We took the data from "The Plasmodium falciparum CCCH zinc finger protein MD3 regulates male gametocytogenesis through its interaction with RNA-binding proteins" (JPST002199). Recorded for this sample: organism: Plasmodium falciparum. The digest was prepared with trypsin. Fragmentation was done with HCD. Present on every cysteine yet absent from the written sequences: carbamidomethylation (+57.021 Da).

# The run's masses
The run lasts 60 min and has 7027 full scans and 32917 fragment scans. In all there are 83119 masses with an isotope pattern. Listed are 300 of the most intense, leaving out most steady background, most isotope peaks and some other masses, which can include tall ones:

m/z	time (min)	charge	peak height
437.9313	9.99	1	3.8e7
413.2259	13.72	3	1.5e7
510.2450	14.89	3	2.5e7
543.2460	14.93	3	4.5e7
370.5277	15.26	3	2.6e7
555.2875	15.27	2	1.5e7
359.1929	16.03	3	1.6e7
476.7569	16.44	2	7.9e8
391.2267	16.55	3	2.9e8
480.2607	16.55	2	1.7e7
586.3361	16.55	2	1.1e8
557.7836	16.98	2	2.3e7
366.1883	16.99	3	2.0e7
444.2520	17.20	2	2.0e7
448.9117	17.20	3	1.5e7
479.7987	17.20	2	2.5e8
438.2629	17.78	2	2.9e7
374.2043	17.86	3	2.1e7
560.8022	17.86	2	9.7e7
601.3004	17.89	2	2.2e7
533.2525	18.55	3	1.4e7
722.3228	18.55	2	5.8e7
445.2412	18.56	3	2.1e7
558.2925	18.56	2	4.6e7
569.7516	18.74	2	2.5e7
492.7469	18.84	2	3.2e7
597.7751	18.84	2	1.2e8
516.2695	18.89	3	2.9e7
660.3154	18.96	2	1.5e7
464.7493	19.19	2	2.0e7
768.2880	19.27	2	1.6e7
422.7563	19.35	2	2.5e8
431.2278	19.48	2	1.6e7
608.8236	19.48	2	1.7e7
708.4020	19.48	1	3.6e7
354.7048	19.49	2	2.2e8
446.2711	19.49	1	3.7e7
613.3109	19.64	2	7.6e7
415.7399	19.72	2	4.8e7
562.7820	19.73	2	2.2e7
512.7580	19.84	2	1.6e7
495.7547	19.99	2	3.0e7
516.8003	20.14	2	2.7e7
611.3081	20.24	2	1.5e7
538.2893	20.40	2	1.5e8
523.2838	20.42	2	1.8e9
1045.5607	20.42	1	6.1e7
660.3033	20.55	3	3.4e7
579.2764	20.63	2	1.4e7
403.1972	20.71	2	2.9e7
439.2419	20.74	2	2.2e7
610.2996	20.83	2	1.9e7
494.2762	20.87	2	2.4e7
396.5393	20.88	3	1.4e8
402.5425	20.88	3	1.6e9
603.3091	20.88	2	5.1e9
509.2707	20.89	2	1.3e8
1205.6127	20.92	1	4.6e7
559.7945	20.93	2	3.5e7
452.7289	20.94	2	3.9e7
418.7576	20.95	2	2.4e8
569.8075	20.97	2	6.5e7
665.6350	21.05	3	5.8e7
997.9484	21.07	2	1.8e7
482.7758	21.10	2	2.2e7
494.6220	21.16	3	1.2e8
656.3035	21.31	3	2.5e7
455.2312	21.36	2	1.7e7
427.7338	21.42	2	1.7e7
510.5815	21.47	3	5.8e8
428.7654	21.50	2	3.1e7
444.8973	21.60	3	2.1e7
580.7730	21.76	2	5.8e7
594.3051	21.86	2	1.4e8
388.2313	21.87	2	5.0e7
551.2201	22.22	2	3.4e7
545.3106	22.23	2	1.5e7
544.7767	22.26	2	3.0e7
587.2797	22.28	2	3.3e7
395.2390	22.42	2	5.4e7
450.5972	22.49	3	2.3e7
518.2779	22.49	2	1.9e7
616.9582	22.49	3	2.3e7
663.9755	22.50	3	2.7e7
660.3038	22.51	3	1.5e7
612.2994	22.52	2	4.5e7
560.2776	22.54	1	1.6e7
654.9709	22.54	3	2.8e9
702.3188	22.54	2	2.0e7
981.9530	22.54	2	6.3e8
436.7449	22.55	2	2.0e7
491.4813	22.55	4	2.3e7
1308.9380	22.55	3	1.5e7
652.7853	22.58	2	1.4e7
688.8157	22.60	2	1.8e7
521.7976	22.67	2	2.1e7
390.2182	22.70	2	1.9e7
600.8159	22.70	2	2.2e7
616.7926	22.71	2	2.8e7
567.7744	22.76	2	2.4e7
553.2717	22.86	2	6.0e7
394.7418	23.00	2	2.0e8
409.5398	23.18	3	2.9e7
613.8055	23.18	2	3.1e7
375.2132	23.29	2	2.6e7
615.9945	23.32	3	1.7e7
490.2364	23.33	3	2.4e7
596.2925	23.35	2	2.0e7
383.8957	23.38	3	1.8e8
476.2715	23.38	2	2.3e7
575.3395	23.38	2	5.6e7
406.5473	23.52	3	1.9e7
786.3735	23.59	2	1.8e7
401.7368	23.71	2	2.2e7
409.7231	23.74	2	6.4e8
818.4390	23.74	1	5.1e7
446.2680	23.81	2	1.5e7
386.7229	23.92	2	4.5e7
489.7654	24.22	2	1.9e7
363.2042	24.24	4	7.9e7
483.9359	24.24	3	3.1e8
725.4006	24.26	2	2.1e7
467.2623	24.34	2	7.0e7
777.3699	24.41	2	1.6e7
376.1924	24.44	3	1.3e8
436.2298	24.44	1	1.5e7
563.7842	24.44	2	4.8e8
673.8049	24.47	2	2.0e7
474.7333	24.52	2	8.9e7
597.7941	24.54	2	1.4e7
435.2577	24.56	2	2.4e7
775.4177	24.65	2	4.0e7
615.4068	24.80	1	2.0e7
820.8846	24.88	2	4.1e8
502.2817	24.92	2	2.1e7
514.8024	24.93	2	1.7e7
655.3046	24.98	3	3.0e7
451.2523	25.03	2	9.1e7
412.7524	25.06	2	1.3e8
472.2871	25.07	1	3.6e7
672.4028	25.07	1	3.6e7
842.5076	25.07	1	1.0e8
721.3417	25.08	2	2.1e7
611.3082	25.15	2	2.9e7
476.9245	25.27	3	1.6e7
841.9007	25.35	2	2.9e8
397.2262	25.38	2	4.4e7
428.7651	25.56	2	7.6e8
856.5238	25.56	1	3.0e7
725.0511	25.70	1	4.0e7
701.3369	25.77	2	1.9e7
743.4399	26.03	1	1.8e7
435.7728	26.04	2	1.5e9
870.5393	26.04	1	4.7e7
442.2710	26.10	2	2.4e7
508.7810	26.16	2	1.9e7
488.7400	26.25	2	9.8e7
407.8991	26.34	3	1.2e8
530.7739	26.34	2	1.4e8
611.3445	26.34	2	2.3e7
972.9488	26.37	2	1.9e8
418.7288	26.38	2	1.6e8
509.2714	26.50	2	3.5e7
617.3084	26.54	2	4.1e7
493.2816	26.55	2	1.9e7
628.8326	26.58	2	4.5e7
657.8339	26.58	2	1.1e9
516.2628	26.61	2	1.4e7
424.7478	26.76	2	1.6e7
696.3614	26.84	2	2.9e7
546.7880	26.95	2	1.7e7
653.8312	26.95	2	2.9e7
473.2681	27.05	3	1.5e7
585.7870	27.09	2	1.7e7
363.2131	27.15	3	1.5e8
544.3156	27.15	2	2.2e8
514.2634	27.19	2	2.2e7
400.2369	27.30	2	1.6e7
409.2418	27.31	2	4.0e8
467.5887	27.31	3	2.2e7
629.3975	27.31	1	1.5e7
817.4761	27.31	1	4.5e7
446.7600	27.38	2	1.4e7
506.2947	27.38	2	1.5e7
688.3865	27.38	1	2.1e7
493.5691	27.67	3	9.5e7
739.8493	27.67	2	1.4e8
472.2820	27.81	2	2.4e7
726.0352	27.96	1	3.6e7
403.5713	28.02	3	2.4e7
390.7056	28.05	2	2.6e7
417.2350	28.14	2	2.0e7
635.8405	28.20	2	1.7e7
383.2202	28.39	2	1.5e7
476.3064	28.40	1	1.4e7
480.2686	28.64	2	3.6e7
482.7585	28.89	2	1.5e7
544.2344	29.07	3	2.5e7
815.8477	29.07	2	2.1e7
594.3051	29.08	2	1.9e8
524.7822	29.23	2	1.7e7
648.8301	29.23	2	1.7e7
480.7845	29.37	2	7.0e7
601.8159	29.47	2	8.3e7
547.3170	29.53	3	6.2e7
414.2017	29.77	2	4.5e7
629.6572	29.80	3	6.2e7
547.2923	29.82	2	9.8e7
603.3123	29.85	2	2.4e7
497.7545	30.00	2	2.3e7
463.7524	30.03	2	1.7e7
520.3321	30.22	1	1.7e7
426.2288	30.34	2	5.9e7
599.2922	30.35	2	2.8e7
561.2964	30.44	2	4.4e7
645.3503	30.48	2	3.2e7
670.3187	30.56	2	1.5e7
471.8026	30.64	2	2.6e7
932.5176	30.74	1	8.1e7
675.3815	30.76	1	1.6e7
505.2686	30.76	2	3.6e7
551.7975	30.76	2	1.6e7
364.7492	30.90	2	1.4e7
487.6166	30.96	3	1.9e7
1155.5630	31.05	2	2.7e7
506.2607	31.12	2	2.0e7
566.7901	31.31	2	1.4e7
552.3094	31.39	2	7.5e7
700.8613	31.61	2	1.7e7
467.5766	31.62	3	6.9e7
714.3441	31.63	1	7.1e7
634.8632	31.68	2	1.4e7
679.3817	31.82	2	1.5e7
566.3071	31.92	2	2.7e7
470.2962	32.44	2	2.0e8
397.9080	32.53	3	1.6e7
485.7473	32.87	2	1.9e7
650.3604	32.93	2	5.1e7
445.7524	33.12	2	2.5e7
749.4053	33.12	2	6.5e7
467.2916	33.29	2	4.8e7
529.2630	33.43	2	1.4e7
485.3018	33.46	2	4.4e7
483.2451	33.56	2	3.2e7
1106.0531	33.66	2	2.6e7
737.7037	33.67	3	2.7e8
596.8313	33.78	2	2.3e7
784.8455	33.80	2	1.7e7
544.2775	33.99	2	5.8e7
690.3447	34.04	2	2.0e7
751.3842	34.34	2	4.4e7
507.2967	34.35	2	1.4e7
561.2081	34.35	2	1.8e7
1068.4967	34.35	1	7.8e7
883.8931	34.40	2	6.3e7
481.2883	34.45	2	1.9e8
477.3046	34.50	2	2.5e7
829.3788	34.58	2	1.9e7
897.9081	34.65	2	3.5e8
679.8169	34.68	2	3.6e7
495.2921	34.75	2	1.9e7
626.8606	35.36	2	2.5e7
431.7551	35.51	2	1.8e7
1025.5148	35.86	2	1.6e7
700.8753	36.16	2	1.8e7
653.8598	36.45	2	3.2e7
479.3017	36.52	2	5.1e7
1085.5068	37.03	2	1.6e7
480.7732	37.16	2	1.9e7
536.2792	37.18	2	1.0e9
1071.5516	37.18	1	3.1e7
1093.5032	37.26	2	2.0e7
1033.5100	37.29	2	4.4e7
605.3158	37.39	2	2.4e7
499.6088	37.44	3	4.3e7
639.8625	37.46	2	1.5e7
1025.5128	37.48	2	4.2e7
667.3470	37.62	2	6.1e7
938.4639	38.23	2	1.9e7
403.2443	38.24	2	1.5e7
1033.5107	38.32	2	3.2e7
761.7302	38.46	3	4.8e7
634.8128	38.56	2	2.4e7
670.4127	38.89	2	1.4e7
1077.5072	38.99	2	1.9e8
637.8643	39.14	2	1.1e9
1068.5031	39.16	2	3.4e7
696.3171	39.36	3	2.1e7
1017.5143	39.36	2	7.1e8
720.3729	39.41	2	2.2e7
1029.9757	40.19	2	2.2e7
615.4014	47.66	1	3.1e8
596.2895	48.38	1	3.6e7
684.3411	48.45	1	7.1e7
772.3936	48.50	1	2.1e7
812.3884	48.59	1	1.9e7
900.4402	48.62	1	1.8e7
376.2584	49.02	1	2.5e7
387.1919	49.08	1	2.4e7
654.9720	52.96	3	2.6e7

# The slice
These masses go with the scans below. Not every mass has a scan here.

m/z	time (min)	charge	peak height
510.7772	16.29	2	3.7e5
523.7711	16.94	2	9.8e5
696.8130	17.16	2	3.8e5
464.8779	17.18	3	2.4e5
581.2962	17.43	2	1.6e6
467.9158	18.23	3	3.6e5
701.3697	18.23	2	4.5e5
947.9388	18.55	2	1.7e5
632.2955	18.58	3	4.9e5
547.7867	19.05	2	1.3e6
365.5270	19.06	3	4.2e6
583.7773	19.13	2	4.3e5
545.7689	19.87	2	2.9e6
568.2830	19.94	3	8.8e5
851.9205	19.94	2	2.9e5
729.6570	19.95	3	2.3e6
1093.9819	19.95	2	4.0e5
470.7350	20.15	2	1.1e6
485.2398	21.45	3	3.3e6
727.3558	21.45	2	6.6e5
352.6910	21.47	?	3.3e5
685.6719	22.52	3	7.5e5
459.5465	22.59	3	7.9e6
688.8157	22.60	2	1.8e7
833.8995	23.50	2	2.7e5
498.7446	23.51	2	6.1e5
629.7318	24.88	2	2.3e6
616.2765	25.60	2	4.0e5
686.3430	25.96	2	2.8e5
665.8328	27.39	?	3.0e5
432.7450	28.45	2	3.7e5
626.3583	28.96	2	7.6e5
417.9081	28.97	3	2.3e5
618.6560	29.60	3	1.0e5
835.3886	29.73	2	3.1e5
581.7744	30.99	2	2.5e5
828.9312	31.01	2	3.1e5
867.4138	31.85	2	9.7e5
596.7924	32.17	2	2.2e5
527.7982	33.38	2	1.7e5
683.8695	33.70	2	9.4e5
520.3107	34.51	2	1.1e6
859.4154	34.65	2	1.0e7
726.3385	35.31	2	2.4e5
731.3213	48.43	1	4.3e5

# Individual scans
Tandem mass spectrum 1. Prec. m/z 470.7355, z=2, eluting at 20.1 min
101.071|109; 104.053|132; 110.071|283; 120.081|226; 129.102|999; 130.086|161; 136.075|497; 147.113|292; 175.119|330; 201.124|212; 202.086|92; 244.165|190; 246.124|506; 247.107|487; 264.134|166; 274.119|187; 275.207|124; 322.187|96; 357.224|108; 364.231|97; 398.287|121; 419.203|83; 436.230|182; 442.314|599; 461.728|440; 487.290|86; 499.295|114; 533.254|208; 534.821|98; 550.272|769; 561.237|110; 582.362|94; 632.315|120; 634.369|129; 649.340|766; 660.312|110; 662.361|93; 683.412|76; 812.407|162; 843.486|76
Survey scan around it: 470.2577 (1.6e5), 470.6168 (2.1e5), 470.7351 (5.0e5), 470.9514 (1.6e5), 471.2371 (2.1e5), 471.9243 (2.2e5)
Peak annotations:
101.071 → a1+
120.081 → imm. F
136.075 → imm. Y
175.119 → y1+
264.134 → a2+
274.119 → b2-H2O+
322.187 → y2+
419.203 → y3-NH3+
436.230 → y3+
461.728 → precursor-H2O++
550.272 → y4+
632.315 → y5-NH3+
649.340 → y5+
812.407 → y6+
Peptide call: QYVNNFR
Confidence: confident, 99%

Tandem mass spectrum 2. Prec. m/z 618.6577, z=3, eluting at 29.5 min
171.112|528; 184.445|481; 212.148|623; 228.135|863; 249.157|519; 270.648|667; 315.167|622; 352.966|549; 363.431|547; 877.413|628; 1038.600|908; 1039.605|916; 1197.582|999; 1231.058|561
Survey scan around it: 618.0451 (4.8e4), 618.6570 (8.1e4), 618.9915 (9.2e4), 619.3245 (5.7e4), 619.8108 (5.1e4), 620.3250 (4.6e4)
Peak annotations:
228.135 → b2+
315.167 → b3+
1038.600 → y8+
1039.605 → y8+ isotope
Peptide call: INSICNNPYLYINKK
Confidence: possible, 60%

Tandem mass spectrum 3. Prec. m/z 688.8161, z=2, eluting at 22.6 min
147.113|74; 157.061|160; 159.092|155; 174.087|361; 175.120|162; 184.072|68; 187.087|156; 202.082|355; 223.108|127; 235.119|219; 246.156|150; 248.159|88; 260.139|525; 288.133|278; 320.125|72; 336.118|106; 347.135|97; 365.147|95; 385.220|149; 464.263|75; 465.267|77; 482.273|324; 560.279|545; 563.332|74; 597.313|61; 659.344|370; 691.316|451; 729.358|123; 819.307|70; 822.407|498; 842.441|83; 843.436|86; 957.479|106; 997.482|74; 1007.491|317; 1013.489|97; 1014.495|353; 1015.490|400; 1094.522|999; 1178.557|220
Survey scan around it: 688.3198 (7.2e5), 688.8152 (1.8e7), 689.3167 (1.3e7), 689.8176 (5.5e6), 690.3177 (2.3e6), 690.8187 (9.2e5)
Peak annotations:
147.113 → y1+
174.087 → a2+
184.072 → b2-H2O+
202.082 → b2+
248.159 → y2+
347.135 → b3-H2O+
365.147 → b3+
385.220 → y3+
464.263 → y4-H2O+
482.273 → y4+
Peptide call: NSYGDLMNPHTK
Confidence: confident, 99%

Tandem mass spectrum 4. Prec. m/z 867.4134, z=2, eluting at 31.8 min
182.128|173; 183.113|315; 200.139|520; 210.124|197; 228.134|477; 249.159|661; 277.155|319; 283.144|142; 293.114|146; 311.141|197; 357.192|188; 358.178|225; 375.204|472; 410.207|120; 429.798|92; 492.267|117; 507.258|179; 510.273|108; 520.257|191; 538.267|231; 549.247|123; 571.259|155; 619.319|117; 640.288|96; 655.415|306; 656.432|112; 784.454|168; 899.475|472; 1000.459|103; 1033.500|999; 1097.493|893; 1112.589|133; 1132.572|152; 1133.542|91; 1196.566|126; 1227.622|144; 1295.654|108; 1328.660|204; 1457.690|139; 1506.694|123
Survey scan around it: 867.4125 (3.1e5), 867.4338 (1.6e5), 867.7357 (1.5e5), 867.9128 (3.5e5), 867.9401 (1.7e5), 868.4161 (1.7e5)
Peak annotations:
200.139 → a2+
210.124 → b2-H2O+
228.134 → b2+
283.144 → FY-CO internal
311.141 → FY internal
357.192 → b3-H2O+
358.178 → b3-NH3+
375.204 → b3+
410.207 → VFY internal
507.258 → y4-CH4SO+
510.273 → a4+
520.257 → b4-H2O+
538.267 → b4+
549.247 → y9++
571.259 → y4+
619.319 → b5-H2O+
1000.459 → y8+
1033.500 → y9-CH4SO+
1097.493 → y9+
1132.572 → y10-CH4SO+
1196.566 → y10+
1506.694 → y12+
Peptide call: QVFYVPTNDVNM[+15.9949]YK
Confidence: probable, 90%

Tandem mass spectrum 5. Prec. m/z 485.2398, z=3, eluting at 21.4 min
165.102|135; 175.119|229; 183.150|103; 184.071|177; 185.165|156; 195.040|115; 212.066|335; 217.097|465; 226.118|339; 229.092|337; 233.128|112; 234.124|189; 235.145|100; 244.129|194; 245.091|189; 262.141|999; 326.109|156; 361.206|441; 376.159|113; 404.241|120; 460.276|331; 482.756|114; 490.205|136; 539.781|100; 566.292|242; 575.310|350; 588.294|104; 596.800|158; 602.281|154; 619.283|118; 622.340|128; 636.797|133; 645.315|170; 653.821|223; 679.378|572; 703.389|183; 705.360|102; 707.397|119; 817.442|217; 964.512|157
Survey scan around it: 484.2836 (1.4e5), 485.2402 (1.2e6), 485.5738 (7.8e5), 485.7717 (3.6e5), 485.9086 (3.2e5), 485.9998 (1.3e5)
Peak annotations:
229.092 → NN internal
234.124 → a2+
244.129 → y2-H2O+
245.091 → b2-NH3+
262.141 → y2+
361.206 → y3+
376.159 → b3+
460.276 → y4+
482.756 → y8++
490.205 → b4+
539.781 → y9++
575.310 → y5+
588.294 → y10-NH3++
596.800 → b10++
645.315 → y11-NH3++
653.821 → y11++
703.389 → y6+
817.442 → y7+
964.512 → y8+
Peptide call: FNNNFNKDVVDK
Confidence: confident, 99%

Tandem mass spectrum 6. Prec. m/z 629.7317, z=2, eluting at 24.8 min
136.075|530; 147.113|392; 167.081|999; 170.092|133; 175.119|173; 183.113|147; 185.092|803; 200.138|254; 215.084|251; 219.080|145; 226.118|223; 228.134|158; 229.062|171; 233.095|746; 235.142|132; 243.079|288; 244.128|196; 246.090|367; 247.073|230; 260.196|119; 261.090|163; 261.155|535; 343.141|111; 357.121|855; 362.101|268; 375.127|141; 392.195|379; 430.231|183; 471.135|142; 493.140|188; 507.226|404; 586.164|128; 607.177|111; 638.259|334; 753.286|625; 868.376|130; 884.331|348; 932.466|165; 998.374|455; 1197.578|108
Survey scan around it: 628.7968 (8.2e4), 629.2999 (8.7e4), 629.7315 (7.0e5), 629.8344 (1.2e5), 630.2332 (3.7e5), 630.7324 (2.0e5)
Peak annotations:
147.113 → y1+
219.080 → MD-CO internal
233.095 → a2+
243.079 → b2-H2O+
244.128 → y2-NH3+
246.090 → MN internal
247.073 → MD internal
261.090 → b2+
261.155 → y2+
357.121 → b3-H2O+
362.101 → DMD internal
375.127 → b3+
392.195 → y3+
493.140 → MDMD internal
507.226 → y4+
638.259 → y5+
753.286 → y6+
884.331 → y7+
998.374 → y8+
Peptide call: EMNMDMDMNK
Confidence: confident, 99%

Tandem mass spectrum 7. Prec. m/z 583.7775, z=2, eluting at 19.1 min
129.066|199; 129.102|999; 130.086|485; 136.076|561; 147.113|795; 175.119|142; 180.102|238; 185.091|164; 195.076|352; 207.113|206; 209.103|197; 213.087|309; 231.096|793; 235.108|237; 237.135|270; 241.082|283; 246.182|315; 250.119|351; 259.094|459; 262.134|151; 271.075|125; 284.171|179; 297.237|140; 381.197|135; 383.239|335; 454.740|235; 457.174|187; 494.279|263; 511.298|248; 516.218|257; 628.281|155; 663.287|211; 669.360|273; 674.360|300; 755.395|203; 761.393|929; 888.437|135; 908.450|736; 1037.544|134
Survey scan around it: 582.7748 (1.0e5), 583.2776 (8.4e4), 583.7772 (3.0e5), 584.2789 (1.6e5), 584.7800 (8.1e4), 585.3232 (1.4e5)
Peak annotations:
129.102 → y1-H2O+
130.086 → y1-NH3+
136.076 → imm. Y
147.113 → y1+
207.113 → FS-CO internal
231.096 → a2+
235.108 → FS internal
237.135 → HV internal
241.082 → b2-H2O+
246.182 → y2+
259.094 → b2+
381.197 → y6++
383.239 → y3+
454.740 → y7++
494.279 → y4-NH3+
511.298 → y4+
516.218 → SYQH internal
674.360 → y5+
761.393 → y6+
908.450 → y7+
Peptide call: EEFSYQHVK
Confidence: confident, 99%

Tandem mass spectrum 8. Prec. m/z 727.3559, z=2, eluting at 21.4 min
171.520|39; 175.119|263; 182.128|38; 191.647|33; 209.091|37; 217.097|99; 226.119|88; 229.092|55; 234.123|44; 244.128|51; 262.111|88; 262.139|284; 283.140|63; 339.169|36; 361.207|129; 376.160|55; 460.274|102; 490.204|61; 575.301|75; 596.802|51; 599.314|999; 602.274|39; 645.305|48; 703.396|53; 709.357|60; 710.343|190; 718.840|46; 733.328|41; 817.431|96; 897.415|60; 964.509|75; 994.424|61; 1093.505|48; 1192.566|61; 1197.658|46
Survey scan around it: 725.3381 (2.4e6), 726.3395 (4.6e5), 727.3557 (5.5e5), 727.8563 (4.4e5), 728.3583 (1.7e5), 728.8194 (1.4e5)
The same neutral mass as scan 5, at another charge and at about the same time. Recurring here: that scan's b4+, y2+, y3+, y4+, y5+, y6+, y7+ and y8+.
Peak annotations:
234.123 → a2+
244.128 → y2-H2O+
262.139 → y2+
361.207 → y3+
376.160 → b3+
460.274 → y4+
490.204 → b4+
575.301 → y5+
645.305 → b11-H2O++
703.396 → y6+
718.840 → precursor-NH3++
817.431 → y7+
964.509 → y8+
994.424 → b8+
1093.505 → b9+
1192.566 → b10+
Peptide call: FNNNFNKDVVDK
Confidence: confident, 99%

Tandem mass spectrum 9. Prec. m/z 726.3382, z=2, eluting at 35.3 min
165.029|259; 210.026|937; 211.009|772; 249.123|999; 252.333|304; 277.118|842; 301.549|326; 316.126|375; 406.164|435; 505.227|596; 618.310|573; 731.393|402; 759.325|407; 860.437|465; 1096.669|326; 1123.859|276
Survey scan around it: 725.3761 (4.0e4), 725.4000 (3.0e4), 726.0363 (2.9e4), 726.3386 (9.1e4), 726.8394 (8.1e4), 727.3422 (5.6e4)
Peak annotations:
249.123 → a2+
277.118 → b2+
406.164 → b3+
505.227 → y4+
618.310 → y5+
731.393 → y6+
860.437 → y7+
Peptide call: FEEWEILDNEK
Confidence: confident, 99%

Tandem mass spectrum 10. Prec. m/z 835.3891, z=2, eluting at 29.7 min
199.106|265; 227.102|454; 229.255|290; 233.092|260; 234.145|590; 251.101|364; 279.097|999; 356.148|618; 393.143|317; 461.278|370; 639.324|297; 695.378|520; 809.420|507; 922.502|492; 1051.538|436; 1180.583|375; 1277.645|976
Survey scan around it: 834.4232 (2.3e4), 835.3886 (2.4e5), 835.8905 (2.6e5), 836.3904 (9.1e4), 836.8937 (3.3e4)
Peak annotations:
227.102 → PE internal
234.145 → y2+
251.101 → a2+
279.097 → b2+
356.148 → PEE internal
393.143 → b3+
461.278 → y4+
639.324 → y11++
695.378 → y6+
809.420 → y7+
922.502 → y8+
1051.538 → y9+
1180.583 → y10+
1277.645 → y11+
Peptide call: YDNPEEINSFNISK
Confidence: confident, 99%

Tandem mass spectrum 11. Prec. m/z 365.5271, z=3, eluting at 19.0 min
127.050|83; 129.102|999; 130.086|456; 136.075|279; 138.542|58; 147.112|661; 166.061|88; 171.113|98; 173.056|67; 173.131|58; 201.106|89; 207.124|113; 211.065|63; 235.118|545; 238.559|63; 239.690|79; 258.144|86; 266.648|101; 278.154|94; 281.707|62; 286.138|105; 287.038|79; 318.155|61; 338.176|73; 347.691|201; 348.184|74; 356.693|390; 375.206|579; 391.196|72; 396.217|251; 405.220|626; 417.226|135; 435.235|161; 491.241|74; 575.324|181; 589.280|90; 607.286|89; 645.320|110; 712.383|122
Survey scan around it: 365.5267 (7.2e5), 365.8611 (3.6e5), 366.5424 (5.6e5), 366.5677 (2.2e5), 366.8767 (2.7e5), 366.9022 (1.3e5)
Peak annotations:
129.102 → y1-H2O+
130.086 → y1-NH3+
147.112 → y1+
171.113 → b2+
173.056 → GD internal
207.124 → PH-CO internal
235.118 → PH internal
258.144 → a3+
278.154 → y2+
286.138 → b3+
347.691 → y6-H2O++
348.184 → y6-NH3++
356.693 → y6++
375.206 → y3+
396.217 → y7-H2O++
405.220 → y7++
435.235 → PHTV internal
491.241 → y9++
575.324 → y5+
712.383 → y6+
Peptide call: IGDPHTVPMK
Confidence: confident, 99%

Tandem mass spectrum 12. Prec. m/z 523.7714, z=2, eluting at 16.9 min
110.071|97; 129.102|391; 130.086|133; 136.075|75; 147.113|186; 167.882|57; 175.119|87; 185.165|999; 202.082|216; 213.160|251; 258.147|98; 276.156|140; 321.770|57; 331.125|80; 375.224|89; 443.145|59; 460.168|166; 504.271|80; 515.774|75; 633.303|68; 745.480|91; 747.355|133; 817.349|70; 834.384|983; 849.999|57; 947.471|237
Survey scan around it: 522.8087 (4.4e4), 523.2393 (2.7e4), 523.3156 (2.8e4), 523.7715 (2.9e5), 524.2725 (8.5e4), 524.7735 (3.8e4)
Peak annotations:
129.102 → y1-H2O+
130.086 → y1-NH3+
147.113 → y1+
185.165 → a2+
202.082 → SN internal
213.160 → b2+
258.147 → y2-H2O+
276.156 → y2+
331.125 → SNE internal
375.224 → y3+
460.168 → SNEE internal
504.271 → y4+
633.303 → y5+
747.355 → y6+
817.349 → y7-NH3+
834.384 → y7+
947.471 → y8+
Peptide call: VLSNEEVEK
Confidence: confident, 99%

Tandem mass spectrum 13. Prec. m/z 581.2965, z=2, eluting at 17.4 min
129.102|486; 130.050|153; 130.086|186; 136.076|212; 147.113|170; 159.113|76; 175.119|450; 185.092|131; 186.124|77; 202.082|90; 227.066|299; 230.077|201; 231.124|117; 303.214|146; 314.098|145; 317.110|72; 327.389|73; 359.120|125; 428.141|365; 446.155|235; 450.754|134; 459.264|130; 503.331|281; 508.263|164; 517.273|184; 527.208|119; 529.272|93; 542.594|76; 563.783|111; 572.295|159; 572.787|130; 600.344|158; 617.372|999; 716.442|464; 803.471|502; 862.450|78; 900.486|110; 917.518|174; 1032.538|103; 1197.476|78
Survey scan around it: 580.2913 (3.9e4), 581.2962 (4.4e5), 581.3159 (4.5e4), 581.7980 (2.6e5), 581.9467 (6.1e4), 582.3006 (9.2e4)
Peak annotations:
130.050 → b1+
175.119 → y1+
202.082 → NS internal
227.066 → b2-H2O+
230.077 → DN internal
303.214 → y2+
317.110 → DNS internal
359.120 → b3+
428.141 → b4-H2O+
446.155 → b4+
450.754 → y8-NH3++
459.264 → y8++
503.331 → y4+
508.263 → y9-NH3++
527.208 → b5-H2O+
572.295 → precursor-H2O++
572.787 → precursor-NH3++
600.344 → y5-NH3+
617.372 → y5+
716.442 → y6+
803.471 → y7+
900.486 → y8-NH3+
917.518 → y8+
1032.538 → y9+
Peptide call: [+42.0106]-SDNSVNSLKR
Confidence: confident, 99%

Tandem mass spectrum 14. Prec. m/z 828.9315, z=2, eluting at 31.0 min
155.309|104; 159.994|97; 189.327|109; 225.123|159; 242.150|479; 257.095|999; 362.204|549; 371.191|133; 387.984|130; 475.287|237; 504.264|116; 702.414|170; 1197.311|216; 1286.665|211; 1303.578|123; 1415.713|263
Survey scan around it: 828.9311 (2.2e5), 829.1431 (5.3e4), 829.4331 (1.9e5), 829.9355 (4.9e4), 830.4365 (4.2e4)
Peak annotations:
225.123 → b2-NH3+
242.150 → b2+
362.204 → y3+
371.191 → b3+
475.287 → y4+
702.414 → y6+
1286.665 → y11+
1415.713 → y12+
Peptide call: LQENNNLENIISQK
Confidence: probable, 90%

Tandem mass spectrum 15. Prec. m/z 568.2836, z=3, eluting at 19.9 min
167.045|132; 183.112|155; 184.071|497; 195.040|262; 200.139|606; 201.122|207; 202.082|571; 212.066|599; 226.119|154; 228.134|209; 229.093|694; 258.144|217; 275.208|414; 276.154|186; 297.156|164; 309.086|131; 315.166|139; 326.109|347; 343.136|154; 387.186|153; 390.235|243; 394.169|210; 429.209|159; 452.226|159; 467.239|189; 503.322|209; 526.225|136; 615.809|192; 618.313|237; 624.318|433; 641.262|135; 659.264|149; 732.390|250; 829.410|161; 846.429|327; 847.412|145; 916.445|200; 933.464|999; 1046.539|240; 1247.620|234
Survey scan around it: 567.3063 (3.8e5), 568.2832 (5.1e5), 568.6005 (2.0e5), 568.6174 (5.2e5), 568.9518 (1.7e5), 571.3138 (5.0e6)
Peak annotations:
183.112 → IS-H2O internal
184.071 → SN-H2O internal
200.139 → NI-CO internal
201.122 → IS internal
202.082 → SN internal
212.066 → b2-NH3+
228.134 → NI internal
229.093 → b2+
275.208 → y2+
297.156 → NIS-H2O internal
315.166 → NIS internal
326.109 → b3-NH3+
343.136 → b3+
390.235 → y3+
429.209 → NNIS internal
467.239 → y8++
503.322 → y4+
526.225 → b5-NH3+
615.809 → y11-NH3++
624.318 → y11++
732.390 → y6+
829.410 → y7-NH3+
846.429 → y7+
916.445 → y8-NH3+
933.464 → y8+
1046.539 → y9+
1247.620 → y11+
Peptide call: NNNISNISNNDLDKK
Confidence: confident, 99%

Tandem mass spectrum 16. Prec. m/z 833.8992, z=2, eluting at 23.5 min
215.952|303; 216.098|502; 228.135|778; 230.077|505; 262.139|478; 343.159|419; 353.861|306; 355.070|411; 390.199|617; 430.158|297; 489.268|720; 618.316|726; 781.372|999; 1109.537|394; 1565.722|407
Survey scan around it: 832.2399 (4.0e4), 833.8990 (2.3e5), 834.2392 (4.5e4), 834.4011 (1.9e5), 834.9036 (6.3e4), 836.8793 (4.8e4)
Peak annotations:
216.098 → TN internal
228.135 → b2+
230.077 → ND internal
262.139 → y2+
343.159 → b3+
390.199 → y3+
489.268 → y4+
618.316 → y5+
781.372 → y6+
1109.537 → y9+
Peptide call: INDTNTNIYEVQDK
Confidence: confident, 99%

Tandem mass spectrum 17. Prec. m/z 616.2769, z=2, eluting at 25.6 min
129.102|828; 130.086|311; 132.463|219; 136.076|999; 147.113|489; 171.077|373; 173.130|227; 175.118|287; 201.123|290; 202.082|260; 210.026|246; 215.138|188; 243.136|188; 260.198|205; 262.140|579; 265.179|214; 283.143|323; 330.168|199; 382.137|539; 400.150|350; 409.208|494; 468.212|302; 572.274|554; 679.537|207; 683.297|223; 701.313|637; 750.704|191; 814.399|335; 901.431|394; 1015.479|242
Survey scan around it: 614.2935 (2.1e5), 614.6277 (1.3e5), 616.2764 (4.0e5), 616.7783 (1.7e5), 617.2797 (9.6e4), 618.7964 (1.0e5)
Peak annotations:
129.102 → y1-H2O+
130.086 → y1-NH3+
136.076 → imm. Y
147.113 → y1+
173.130 → SI-CO internal
201.123 → SI internal
202.082 → SN internal
215.138 → IE-CO internal
243.136 → IE internal
262.140 → y2+
330.168 → SIE internal
400.150 → b4-H2O+
409.208 → y3+
572.274 → y4+
701.313 → y5+
814.399 → y6+
901.431 → y7+
1015.479 → y8+
Peptide call: ESNSIEYFDK
Confidence: confident, 99%

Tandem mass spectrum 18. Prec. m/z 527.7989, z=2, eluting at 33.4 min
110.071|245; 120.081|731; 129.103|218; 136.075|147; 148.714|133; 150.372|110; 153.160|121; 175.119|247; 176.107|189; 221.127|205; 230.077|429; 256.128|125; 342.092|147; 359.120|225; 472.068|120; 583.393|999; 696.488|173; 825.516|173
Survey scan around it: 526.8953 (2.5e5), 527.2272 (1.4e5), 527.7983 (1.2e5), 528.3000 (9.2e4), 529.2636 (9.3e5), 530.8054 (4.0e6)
Peak annotations:
175.119 → y1+
230.077 → b2+
342.092 → b3-NH3+
359.120 → b3+
583.393 → y5+
825.516 → y7+
Peptide call: DNELPVLVR
Confidence: confident, 99%

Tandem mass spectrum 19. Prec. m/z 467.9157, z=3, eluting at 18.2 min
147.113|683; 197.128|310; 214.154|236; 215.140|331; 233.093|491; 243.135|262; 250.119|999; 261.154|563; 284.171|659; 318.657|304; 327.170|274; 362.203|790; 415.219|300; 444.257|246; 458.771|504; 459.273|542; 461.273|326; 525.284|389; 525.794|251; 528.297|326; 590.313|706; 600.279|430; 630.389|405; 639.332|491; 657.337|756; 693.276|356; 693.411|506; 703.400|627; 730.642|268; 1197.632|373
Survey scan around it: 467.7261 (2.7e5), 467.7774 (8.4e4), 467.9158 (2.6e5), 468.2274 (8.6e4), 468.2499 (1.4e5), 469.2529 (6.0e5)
Peak annotations:
147.113 → y1+
261.154 → y2+
362.203 → y3+
461.273 → y4+
590.313 → y5+
600.279 → b5+
703.400 → y6+
Peptide call: EKNNNVIEVTNK
Confidence: confident, 99%

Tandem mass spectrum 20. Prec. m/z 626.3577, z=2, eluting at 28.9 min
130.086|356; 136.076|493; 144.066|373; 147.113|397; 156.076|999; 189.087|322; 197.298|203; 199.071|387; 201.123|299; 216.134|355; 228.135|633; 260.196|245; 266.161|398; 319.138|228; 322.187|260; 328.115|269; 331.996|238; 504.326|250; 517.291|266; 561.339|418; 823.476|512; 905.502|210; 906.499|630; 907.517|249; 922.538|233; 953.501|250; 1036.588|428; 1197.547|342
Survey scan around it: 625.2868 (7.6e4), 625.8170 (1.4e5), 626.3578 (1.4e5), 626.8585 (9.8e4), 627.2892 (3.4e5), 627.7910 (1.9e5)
Peak annotations:
130.086 → y1-NH3+
136.076 → imm. Y
147.113 → y1+
216.134 → b2+
260.196 → y2+
504.326 → y4+
561.339 → y5+
823.476 → y7+
905.502 → y8-NH3+
922.538 → y8+
1036.588 → y9+
Peptide call: SKNVYVGPFIK
Confidence: confident, 99%

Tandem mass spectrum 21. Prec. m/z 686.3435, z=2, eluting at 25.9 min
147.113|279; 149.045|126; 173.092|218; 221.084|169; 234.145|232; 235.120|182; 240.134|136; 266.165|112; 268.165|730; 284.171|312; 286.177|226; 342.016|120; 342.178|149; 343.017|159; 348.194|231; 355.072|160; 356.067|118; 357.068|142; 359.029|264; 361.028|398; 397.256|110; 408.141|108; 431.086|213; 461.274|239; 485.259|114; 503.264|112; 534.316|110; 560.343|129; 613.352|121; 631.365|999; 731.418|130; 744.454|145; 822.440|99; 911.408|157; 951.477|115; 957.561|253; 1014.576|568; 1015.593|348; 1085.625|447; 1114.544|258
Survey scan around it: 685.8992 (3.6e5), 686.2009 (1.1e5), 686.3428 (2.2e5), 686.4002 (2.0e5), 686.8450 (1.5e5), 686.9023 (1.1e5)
Peak annotations:
147.113 → y1+
234.145 → y2+
240.134 → b2-H2O+
348.194 → y3+
408.141 → YED internal
461.274 → y4+
560.343 → y5+
822.440 → y7+
911.408 → b7+
951.477 → y8+
1114.544 → y9+
Peptide call: KEYEDFVLNSK
Confidence: confident, 99%

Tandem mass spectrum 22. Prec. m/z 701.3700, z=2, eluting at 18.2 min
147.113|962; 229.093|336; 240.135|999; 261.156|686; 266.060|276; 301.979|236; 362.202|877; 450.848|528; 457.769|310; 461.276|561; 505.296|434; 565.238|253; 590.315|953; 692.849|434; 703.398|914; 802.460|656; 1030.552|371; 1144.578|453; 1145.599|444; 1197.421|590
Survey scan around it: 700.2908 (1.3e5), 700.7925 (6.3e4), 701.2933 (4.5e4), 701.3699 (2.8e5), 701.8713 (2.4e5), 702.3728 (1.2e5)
The same neutral mass as scan 19, at another charge and at about the same time. The peaks in common include scan 19's y1+, y2+, y3+, y4+, y5+ and y6+.
Peak annotations:
147.113 → y1+
229.093 → NN internal
240.135 → b2-H2O+
261.156 → y2+
362.202 → y3+
461.276 → y4+
590.315 → y5+
703.398 → y6+
802.460 → y7+
1030.552 → y9+
Peptide call: EKNNNVIEVTNK
Confidence: confident, 99%

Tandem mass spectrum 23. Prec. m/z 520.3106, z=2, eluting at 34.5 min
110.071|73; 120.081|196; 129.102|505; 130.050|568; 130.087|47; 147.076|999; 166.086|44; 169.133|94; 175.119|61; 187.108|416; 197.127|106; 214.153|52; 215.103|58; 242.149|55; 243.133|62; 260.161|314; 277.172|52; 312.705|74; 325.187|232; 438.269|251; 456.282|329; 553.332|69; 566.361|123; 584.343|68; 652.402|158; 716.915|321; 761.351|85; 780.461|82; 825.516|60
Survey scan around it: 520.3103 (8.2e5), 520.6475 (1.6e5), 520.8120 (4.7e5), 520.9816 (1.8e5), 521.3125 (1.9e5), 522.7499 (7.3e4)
Peak annotations:
130.050 → y1-NH3+
147.076 → y1+
169.133 → PV-CO internal
187.108 → a2+
197.127 → PV internal
215.103 → b2+
242.149 → y2-H2O+
243.133 → y2-NH3+
260.161 → y2+
277.172 → b5++
325.187 → b3-H2O+
438.269 → b4-H2O+
456.282 → b4+
553.332 → b5+
584.343 → y5+
652.402 → b6+
780.461 → b7+
825.516 → y7+
Peptide call: DVKLPVQLQ
Confidence: confident, 99%

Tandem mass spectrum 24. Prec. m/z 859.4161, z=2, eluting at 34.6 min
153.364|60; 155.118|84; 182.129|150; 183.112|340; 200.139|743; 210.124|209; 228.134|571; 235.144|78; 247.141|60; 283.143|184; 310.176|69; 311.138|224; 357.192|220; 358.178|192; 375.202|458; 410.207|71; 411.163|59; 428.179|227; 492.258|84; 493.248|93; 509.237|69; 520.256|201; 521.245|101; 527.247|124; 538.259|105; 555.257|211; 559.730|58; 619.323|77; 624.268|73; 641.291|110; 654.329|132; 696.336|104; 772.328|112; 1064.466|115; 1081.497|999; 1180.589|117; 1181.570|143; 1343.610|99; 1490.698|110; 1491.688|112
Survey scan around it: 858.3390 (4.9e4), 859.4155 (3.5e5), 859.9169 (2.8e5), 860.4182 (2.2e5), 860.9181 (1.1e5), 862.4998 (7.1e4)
Compared with scan 4, this peptide measures about 15.99 Da lighter. Recurring here: that scan's b2+, b3+ and b4+. Moved by the same mass: scan 4's y4+ to 555.257, y9+ to 1081.497, y12+ to 1490.698.
Peak annotations:
200.139 → a2+
210.124 → b2-H2O+
228.134 → b2+
283.143 → FY-CO internal
310.176 → y2+
311.138 → FY internal
357.192 → b3-H2O+
358.178 → b3-NH3+
375.202 → b3+
410.207 → VFY internal
428.179 → PTND internal
520.256 → b4-H2O+
521.245 → b4-NH3+
527.247 → PTNDV internal
538.259 → b4+
555.257 → y4+
619.323 → b5-H2O+
641.291 → PTNDVN internal
654.329 → y5+
1064.466 → y9-NH3+
1081.497 → y9+
1343.610 → y11+
1490.698 → y12+
Peptide call: QVFYVPTNDVNMYK
Confidence: confident, 99%

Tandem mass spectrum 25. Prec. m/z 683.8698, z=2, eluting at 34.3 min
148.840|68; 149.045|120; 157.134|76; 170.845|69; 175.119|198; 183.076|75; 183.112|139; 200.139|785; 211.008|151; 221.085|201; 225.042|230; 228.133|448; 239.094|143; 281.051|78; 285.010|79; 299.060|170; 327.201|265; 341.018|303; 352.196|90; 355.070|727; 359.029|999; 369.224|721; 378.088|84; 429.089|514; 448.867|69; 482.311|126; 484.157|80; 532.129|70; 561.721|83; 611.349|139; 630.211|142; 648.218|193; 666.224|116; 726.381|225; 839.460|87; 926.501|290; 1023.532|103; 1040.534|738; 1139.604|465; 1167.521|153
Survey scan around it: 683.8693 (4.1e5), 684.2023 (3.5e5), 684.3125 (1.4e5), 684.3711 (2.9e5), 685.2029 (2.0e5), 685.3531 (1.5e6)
Peak annotations:
175.119 → y1+
200.139 → a2+
228.133 → b2+
327.201 → b3+
352.196 → y3-NH3+
369.224 → y3+
482.311 → y4+
611.349 → y5+
726.381 → y6+
839.460 → y7+
926.501 → y8+
1040.534 → y9+
1139.604 → y10+
Peptide call: NLVNSLDEIPPR
Confidence: confident, 99%

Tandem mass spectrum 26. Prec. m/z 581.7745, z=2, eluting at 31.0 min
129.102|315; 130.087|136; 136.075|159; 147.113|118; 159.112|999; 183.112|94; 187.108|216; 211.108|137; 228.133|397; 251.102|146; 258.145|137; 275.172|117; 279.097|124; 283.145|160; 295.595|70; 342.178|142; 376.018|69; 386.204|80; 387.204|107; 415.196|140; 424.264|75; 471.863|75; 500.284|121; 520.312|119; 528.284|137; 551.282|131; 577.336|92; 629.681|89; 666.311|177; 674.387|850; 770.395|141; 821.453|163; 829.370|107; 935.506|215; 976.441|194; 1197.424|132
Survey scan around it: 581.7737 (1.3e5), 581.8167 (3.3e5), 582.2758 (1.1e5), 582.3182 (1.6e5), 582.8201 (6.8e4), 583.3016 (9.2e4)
Peak annotations:
129.102 → y1-H2O+
130.087 → y1-NH3+
136.075 → imm. Y
147.113 → y1+
159.112 → a2+
187.108 → b2+
251.102 → YD-CO internal
258.145 → y2-NH3+
275.172 → y2+
279.097 → YD internal
386.204 → y3-H2O+
415.196 → y6++
551.282 → y4+
666.311 → y5+
829.370 → y6+
976.441 → y7+
Peptide call: SVFYDFEQK
Confidence: confident, 99%
Probable second peptide in the scan: LNNFPGPYIK [z=2] - b2+ 228.133, b3+ 342.178, y4+ 520.312, y5+ 577.336, y6+ 674.387, y7+ 821.453, y8+ 935.506

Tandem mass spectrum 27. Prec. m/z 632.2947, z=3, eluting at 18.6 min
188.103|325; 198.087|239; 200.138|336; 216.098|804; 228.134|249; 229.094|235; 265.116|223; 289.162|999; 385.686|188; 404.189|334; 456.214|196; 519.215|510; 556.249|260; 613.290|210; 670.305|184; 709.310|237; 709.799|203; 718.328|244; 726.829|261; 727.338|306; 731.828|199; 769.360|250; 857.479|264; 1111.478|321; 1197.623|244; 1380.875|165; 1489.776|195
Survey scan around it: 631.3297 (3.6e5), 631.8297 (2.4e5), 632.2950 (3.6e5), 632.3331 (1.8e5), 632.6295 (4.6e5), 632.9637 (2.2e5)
Peak annotations:
188.103 → a2+
198.087 → b2-H2O+
200.138 → NI-CO internal
216.098 → b2+
228.134 → NI internal
229.094 → NN internal
289.162 → y2+
404.189 → y3+
519.215 → y4+
556.249 → y9++
718.328 → y12-NH3++
726.829 → y12++
769.360 → y6+
1111.478 → y9+
Peptide call: NTNINNINNNHIDDNR
Confidence: probable, 90%

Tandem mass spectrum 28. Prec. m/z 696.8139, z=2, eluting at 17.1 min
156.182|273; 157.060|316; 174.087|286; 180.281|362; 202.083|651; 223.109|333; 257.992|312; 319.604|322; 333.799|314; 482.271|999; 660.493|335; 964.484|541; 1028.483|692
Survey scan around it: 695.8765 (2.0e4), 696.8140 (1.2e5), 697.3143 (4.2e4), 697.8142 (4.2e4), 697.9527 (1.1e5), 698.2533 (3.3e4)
Peak annotations:
174.087 → a2+
202.083 → b2+
482.271 → y4+
964.484 → y9-CH4SO+
1028.483 → y9+
Peptide call: NSYGDLM[+15.9949]NPHTK
Confidence: probable, 90%

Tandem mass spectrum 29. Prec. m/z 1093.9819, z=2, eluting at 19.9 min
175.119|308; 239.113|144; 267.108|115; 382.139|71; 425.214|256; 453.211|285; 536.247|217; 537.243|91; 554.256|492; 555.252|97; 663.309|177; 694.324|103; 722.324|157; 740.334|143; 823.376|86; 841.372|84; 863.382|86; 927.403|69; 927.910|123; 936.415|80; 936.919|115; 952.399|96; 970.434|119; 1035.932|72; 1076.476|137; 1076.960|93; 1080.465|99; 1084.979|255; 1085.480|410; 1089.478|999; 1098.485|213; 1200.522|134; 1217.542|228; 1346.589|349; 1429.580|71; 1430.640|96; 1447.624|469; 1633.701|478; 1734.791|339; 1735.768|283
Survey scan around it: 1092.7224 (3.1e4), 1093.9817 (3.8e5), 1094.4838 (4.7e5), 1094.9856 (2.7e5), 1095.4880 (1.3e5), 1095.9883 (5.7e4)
Peak annotations:
175.119 → y1+
239.113 → HT internal
267.108 → EH internal
425.214 → a4+
453.211 → b4+
536.247 → b5-H2O+
554.256 → b5+
663.309 → y6+
722.324 → b6-H2O+
740.334 → b6+
823.376 → b7-H2O+
841.372 → b7+
863.382 → y8+
927.403 → y16-H2O++
927.910 → y16-NH3++
936.415 → y16++
936.919 → y16++ isotope
952.399 → b8-H2O+
970.434 → b8+
1035.932 → y18-NH3++
1080.465 → b9-H2O+
1084.979 → precursor-H2O++
1085.480 → precursor-NH3++
1089.478 → y10+
1098.485 → b9+
1200.522 → y11-NH3+
1217.542 → y11+
1346.589 → y12+
1447.624 → y13+
1633.701 → y14+
1734.791 → y15+
Peptide call: VSEHTWTEQPEAESSQADR
Confidence: confident, 99%

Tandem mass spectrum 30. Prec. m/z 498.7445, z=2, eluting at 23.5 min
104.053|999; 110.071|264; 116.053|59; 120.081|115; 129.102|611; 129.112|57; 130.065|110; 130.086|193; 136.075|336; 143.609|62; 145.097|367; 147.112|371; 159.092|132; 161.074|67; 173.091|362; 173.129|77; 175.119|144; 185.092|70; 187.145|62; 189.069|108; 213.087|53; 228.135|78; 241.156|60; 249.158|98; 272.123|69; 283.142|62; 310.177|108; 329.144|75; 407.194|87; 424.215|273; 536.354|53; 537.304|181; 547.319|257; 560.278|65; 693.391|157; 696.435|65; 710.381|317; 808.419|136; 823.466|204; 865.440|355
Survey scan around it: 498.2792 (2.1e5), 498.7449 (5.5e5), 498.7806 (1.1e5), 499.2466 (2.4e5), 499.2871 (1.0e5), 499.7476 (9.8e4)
Peak annotations:
104.053 → imm. M
129.102 → y1-H2O+
130.086 → y1-NH3+
136.075 → imm. Y
147.112 → y1+
161.074 → a2+
189.069 → b2+
228.135 → IN internal
272.123 → DGV internal
310.177 → y2+
329.144 → GDGV internal
407.194 → y3-NH3+
424.215 → y3+
537.304 → y4+
693.391 → y6+
808.419 → y7+
865.440 → y8+
Peptide call: MGDGVINYK
Confidence: confident, 99%

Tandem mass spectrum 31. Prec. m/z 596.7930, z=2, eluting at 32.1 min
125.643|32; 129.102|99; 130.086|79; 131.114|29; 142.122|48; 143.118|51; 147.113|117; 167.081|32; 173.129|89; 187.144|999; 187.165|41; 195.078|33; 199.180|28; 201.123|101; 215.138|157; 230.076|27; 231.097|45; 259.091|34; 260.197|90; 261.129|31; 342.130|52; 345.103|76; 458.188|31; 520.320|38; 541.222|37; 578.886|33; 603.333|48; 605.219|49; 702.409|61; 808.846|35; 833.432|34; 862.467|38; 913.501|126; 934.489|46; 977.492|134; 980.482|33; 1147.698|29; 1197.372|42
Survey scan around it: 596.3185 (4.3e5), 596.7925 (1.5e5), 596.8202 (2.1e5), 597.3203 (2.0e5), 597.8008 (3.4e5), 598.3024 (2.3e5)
Peak annotations:
129.102 → y1-H2O+
130.086 → y1-NH3+
147.113 → y1+
231.097 → a2+
259.091 → b2+
260.197 → y2+
342.130 → b3-H2O+
603.333 → y5+
702.409 → y6+
833.432 → y7+
934.489 → y8+
Peptide call: EETMVDDIIK
Confidence: confident, 98%

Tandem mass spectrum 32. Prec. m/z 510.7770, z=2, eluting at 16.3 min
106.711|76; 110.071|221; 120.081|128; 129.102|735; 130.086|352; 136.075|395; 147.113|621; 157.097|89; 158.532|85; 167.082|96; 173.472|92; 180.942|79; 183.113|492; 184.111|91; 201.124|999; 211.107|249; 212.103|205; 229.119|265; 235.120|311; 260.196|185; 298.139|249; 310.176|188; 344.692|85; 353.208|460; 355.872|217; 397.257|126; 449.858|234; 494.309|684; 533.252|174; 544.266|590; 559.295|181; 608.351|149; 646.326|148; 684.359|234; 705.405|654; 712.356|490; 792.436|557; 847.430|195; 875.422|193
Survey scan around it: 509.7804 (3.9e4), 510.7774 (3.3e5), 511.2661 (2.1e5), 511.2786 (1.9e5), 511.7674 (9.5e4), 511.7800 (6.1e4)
Peak annotations:
110.071 → imm. H
129.102 → y1-H2O+
130.086 → y1-NH3+
147.113 → y1+
201.124 → a2+
211.107 → b2-H2O+
212.103 → PN internal
229.119 → b2+
235.120 → PH internal
260.196 → y2+
298.139 → b3-H2O+
344.692 → y6-NH3++
353.208 → y6++
397.257 → y3+
494.309 → y4+
608.351 → y5+
705.405 → y6+
792.436 → y7+
Peptide call: EVSPNPHIK
Confidence: confident, 99%

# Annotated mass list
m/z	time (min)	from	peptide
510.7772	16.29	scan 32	EVSPNPHIK
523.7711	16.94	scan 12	VLSNEEVEK
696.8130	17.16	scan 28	NSYGDLM[+15.9949]NPHTK
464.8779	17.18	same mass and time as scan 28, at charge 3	NSYGDLM[+15.9949]NPHTK
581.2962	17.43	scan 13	[+42.0106]-SDNSVNSLKR
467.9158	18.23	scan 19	EKNNNVIEVTNK
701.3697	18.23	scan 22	EKNNNVIEVTNK
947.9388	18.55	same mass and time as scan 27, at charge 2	NTNINNINNNHIDDNR
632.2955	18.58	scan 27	NTNINNINNNHIDDNR
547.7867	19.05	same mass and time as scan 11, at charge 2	IGDPHTVPMK
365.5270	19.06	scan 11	IGDPHTVPMK
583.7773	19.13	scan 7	EEFSYQHVK
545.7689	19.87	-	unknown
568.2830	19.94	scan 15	NNNISNISNNDLDKK
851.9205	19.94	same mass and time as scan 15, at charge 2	NNNISNISNNDLDKK
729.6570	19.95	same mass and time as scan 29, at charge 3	VSEHTWTEQPEAESSQADR
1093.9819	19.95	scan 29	VSEHTWTEQPEAESSQADR
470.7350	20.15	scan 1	QYVNNFR
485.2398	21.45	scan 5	FNNNFNKDVVDK
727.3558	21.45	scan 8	FNNNFNKDVVDK
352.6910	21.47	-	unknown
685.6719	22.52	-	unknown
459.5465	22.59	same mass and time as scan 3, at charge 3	NSYGDLMNPHTK
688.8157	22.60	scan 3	NSYGDLMNPHTK
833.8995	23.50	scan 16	INDTNTNIYEVQDK
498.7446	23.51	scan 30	MGDGVINYK
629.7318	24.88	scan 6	EMNMDMDMNK
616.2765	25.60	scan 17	ESNSIEYFDK
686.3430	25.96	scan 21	KEYEDFVLNSK
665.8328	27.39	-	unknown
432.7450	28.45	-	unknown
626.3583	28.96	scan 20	SKNVYVGPFIK
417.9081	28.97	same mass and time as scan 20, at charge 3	SKNVYVGPFIK
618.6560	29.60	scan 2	INSICNNPYLYINKK (uncertain)
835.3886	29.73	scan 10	YDNPEEINSFNISK
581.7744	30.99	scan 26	SVFYDFEQK
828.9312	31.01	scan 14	LQENNNLENIISQK
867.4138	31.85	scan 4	QVFYVPTNDVNM[+15.9949]YK
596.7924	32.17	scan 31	EETMVDDIIK
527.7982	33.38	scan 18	DNELPVLVR
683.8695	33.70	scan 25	NLVNSLDEIPPR
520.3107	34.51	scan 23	DVKLPVQLQ
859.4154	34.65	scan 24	QVFYVPTNDVNMYK
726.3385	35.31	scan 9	FEEWEILDNEK
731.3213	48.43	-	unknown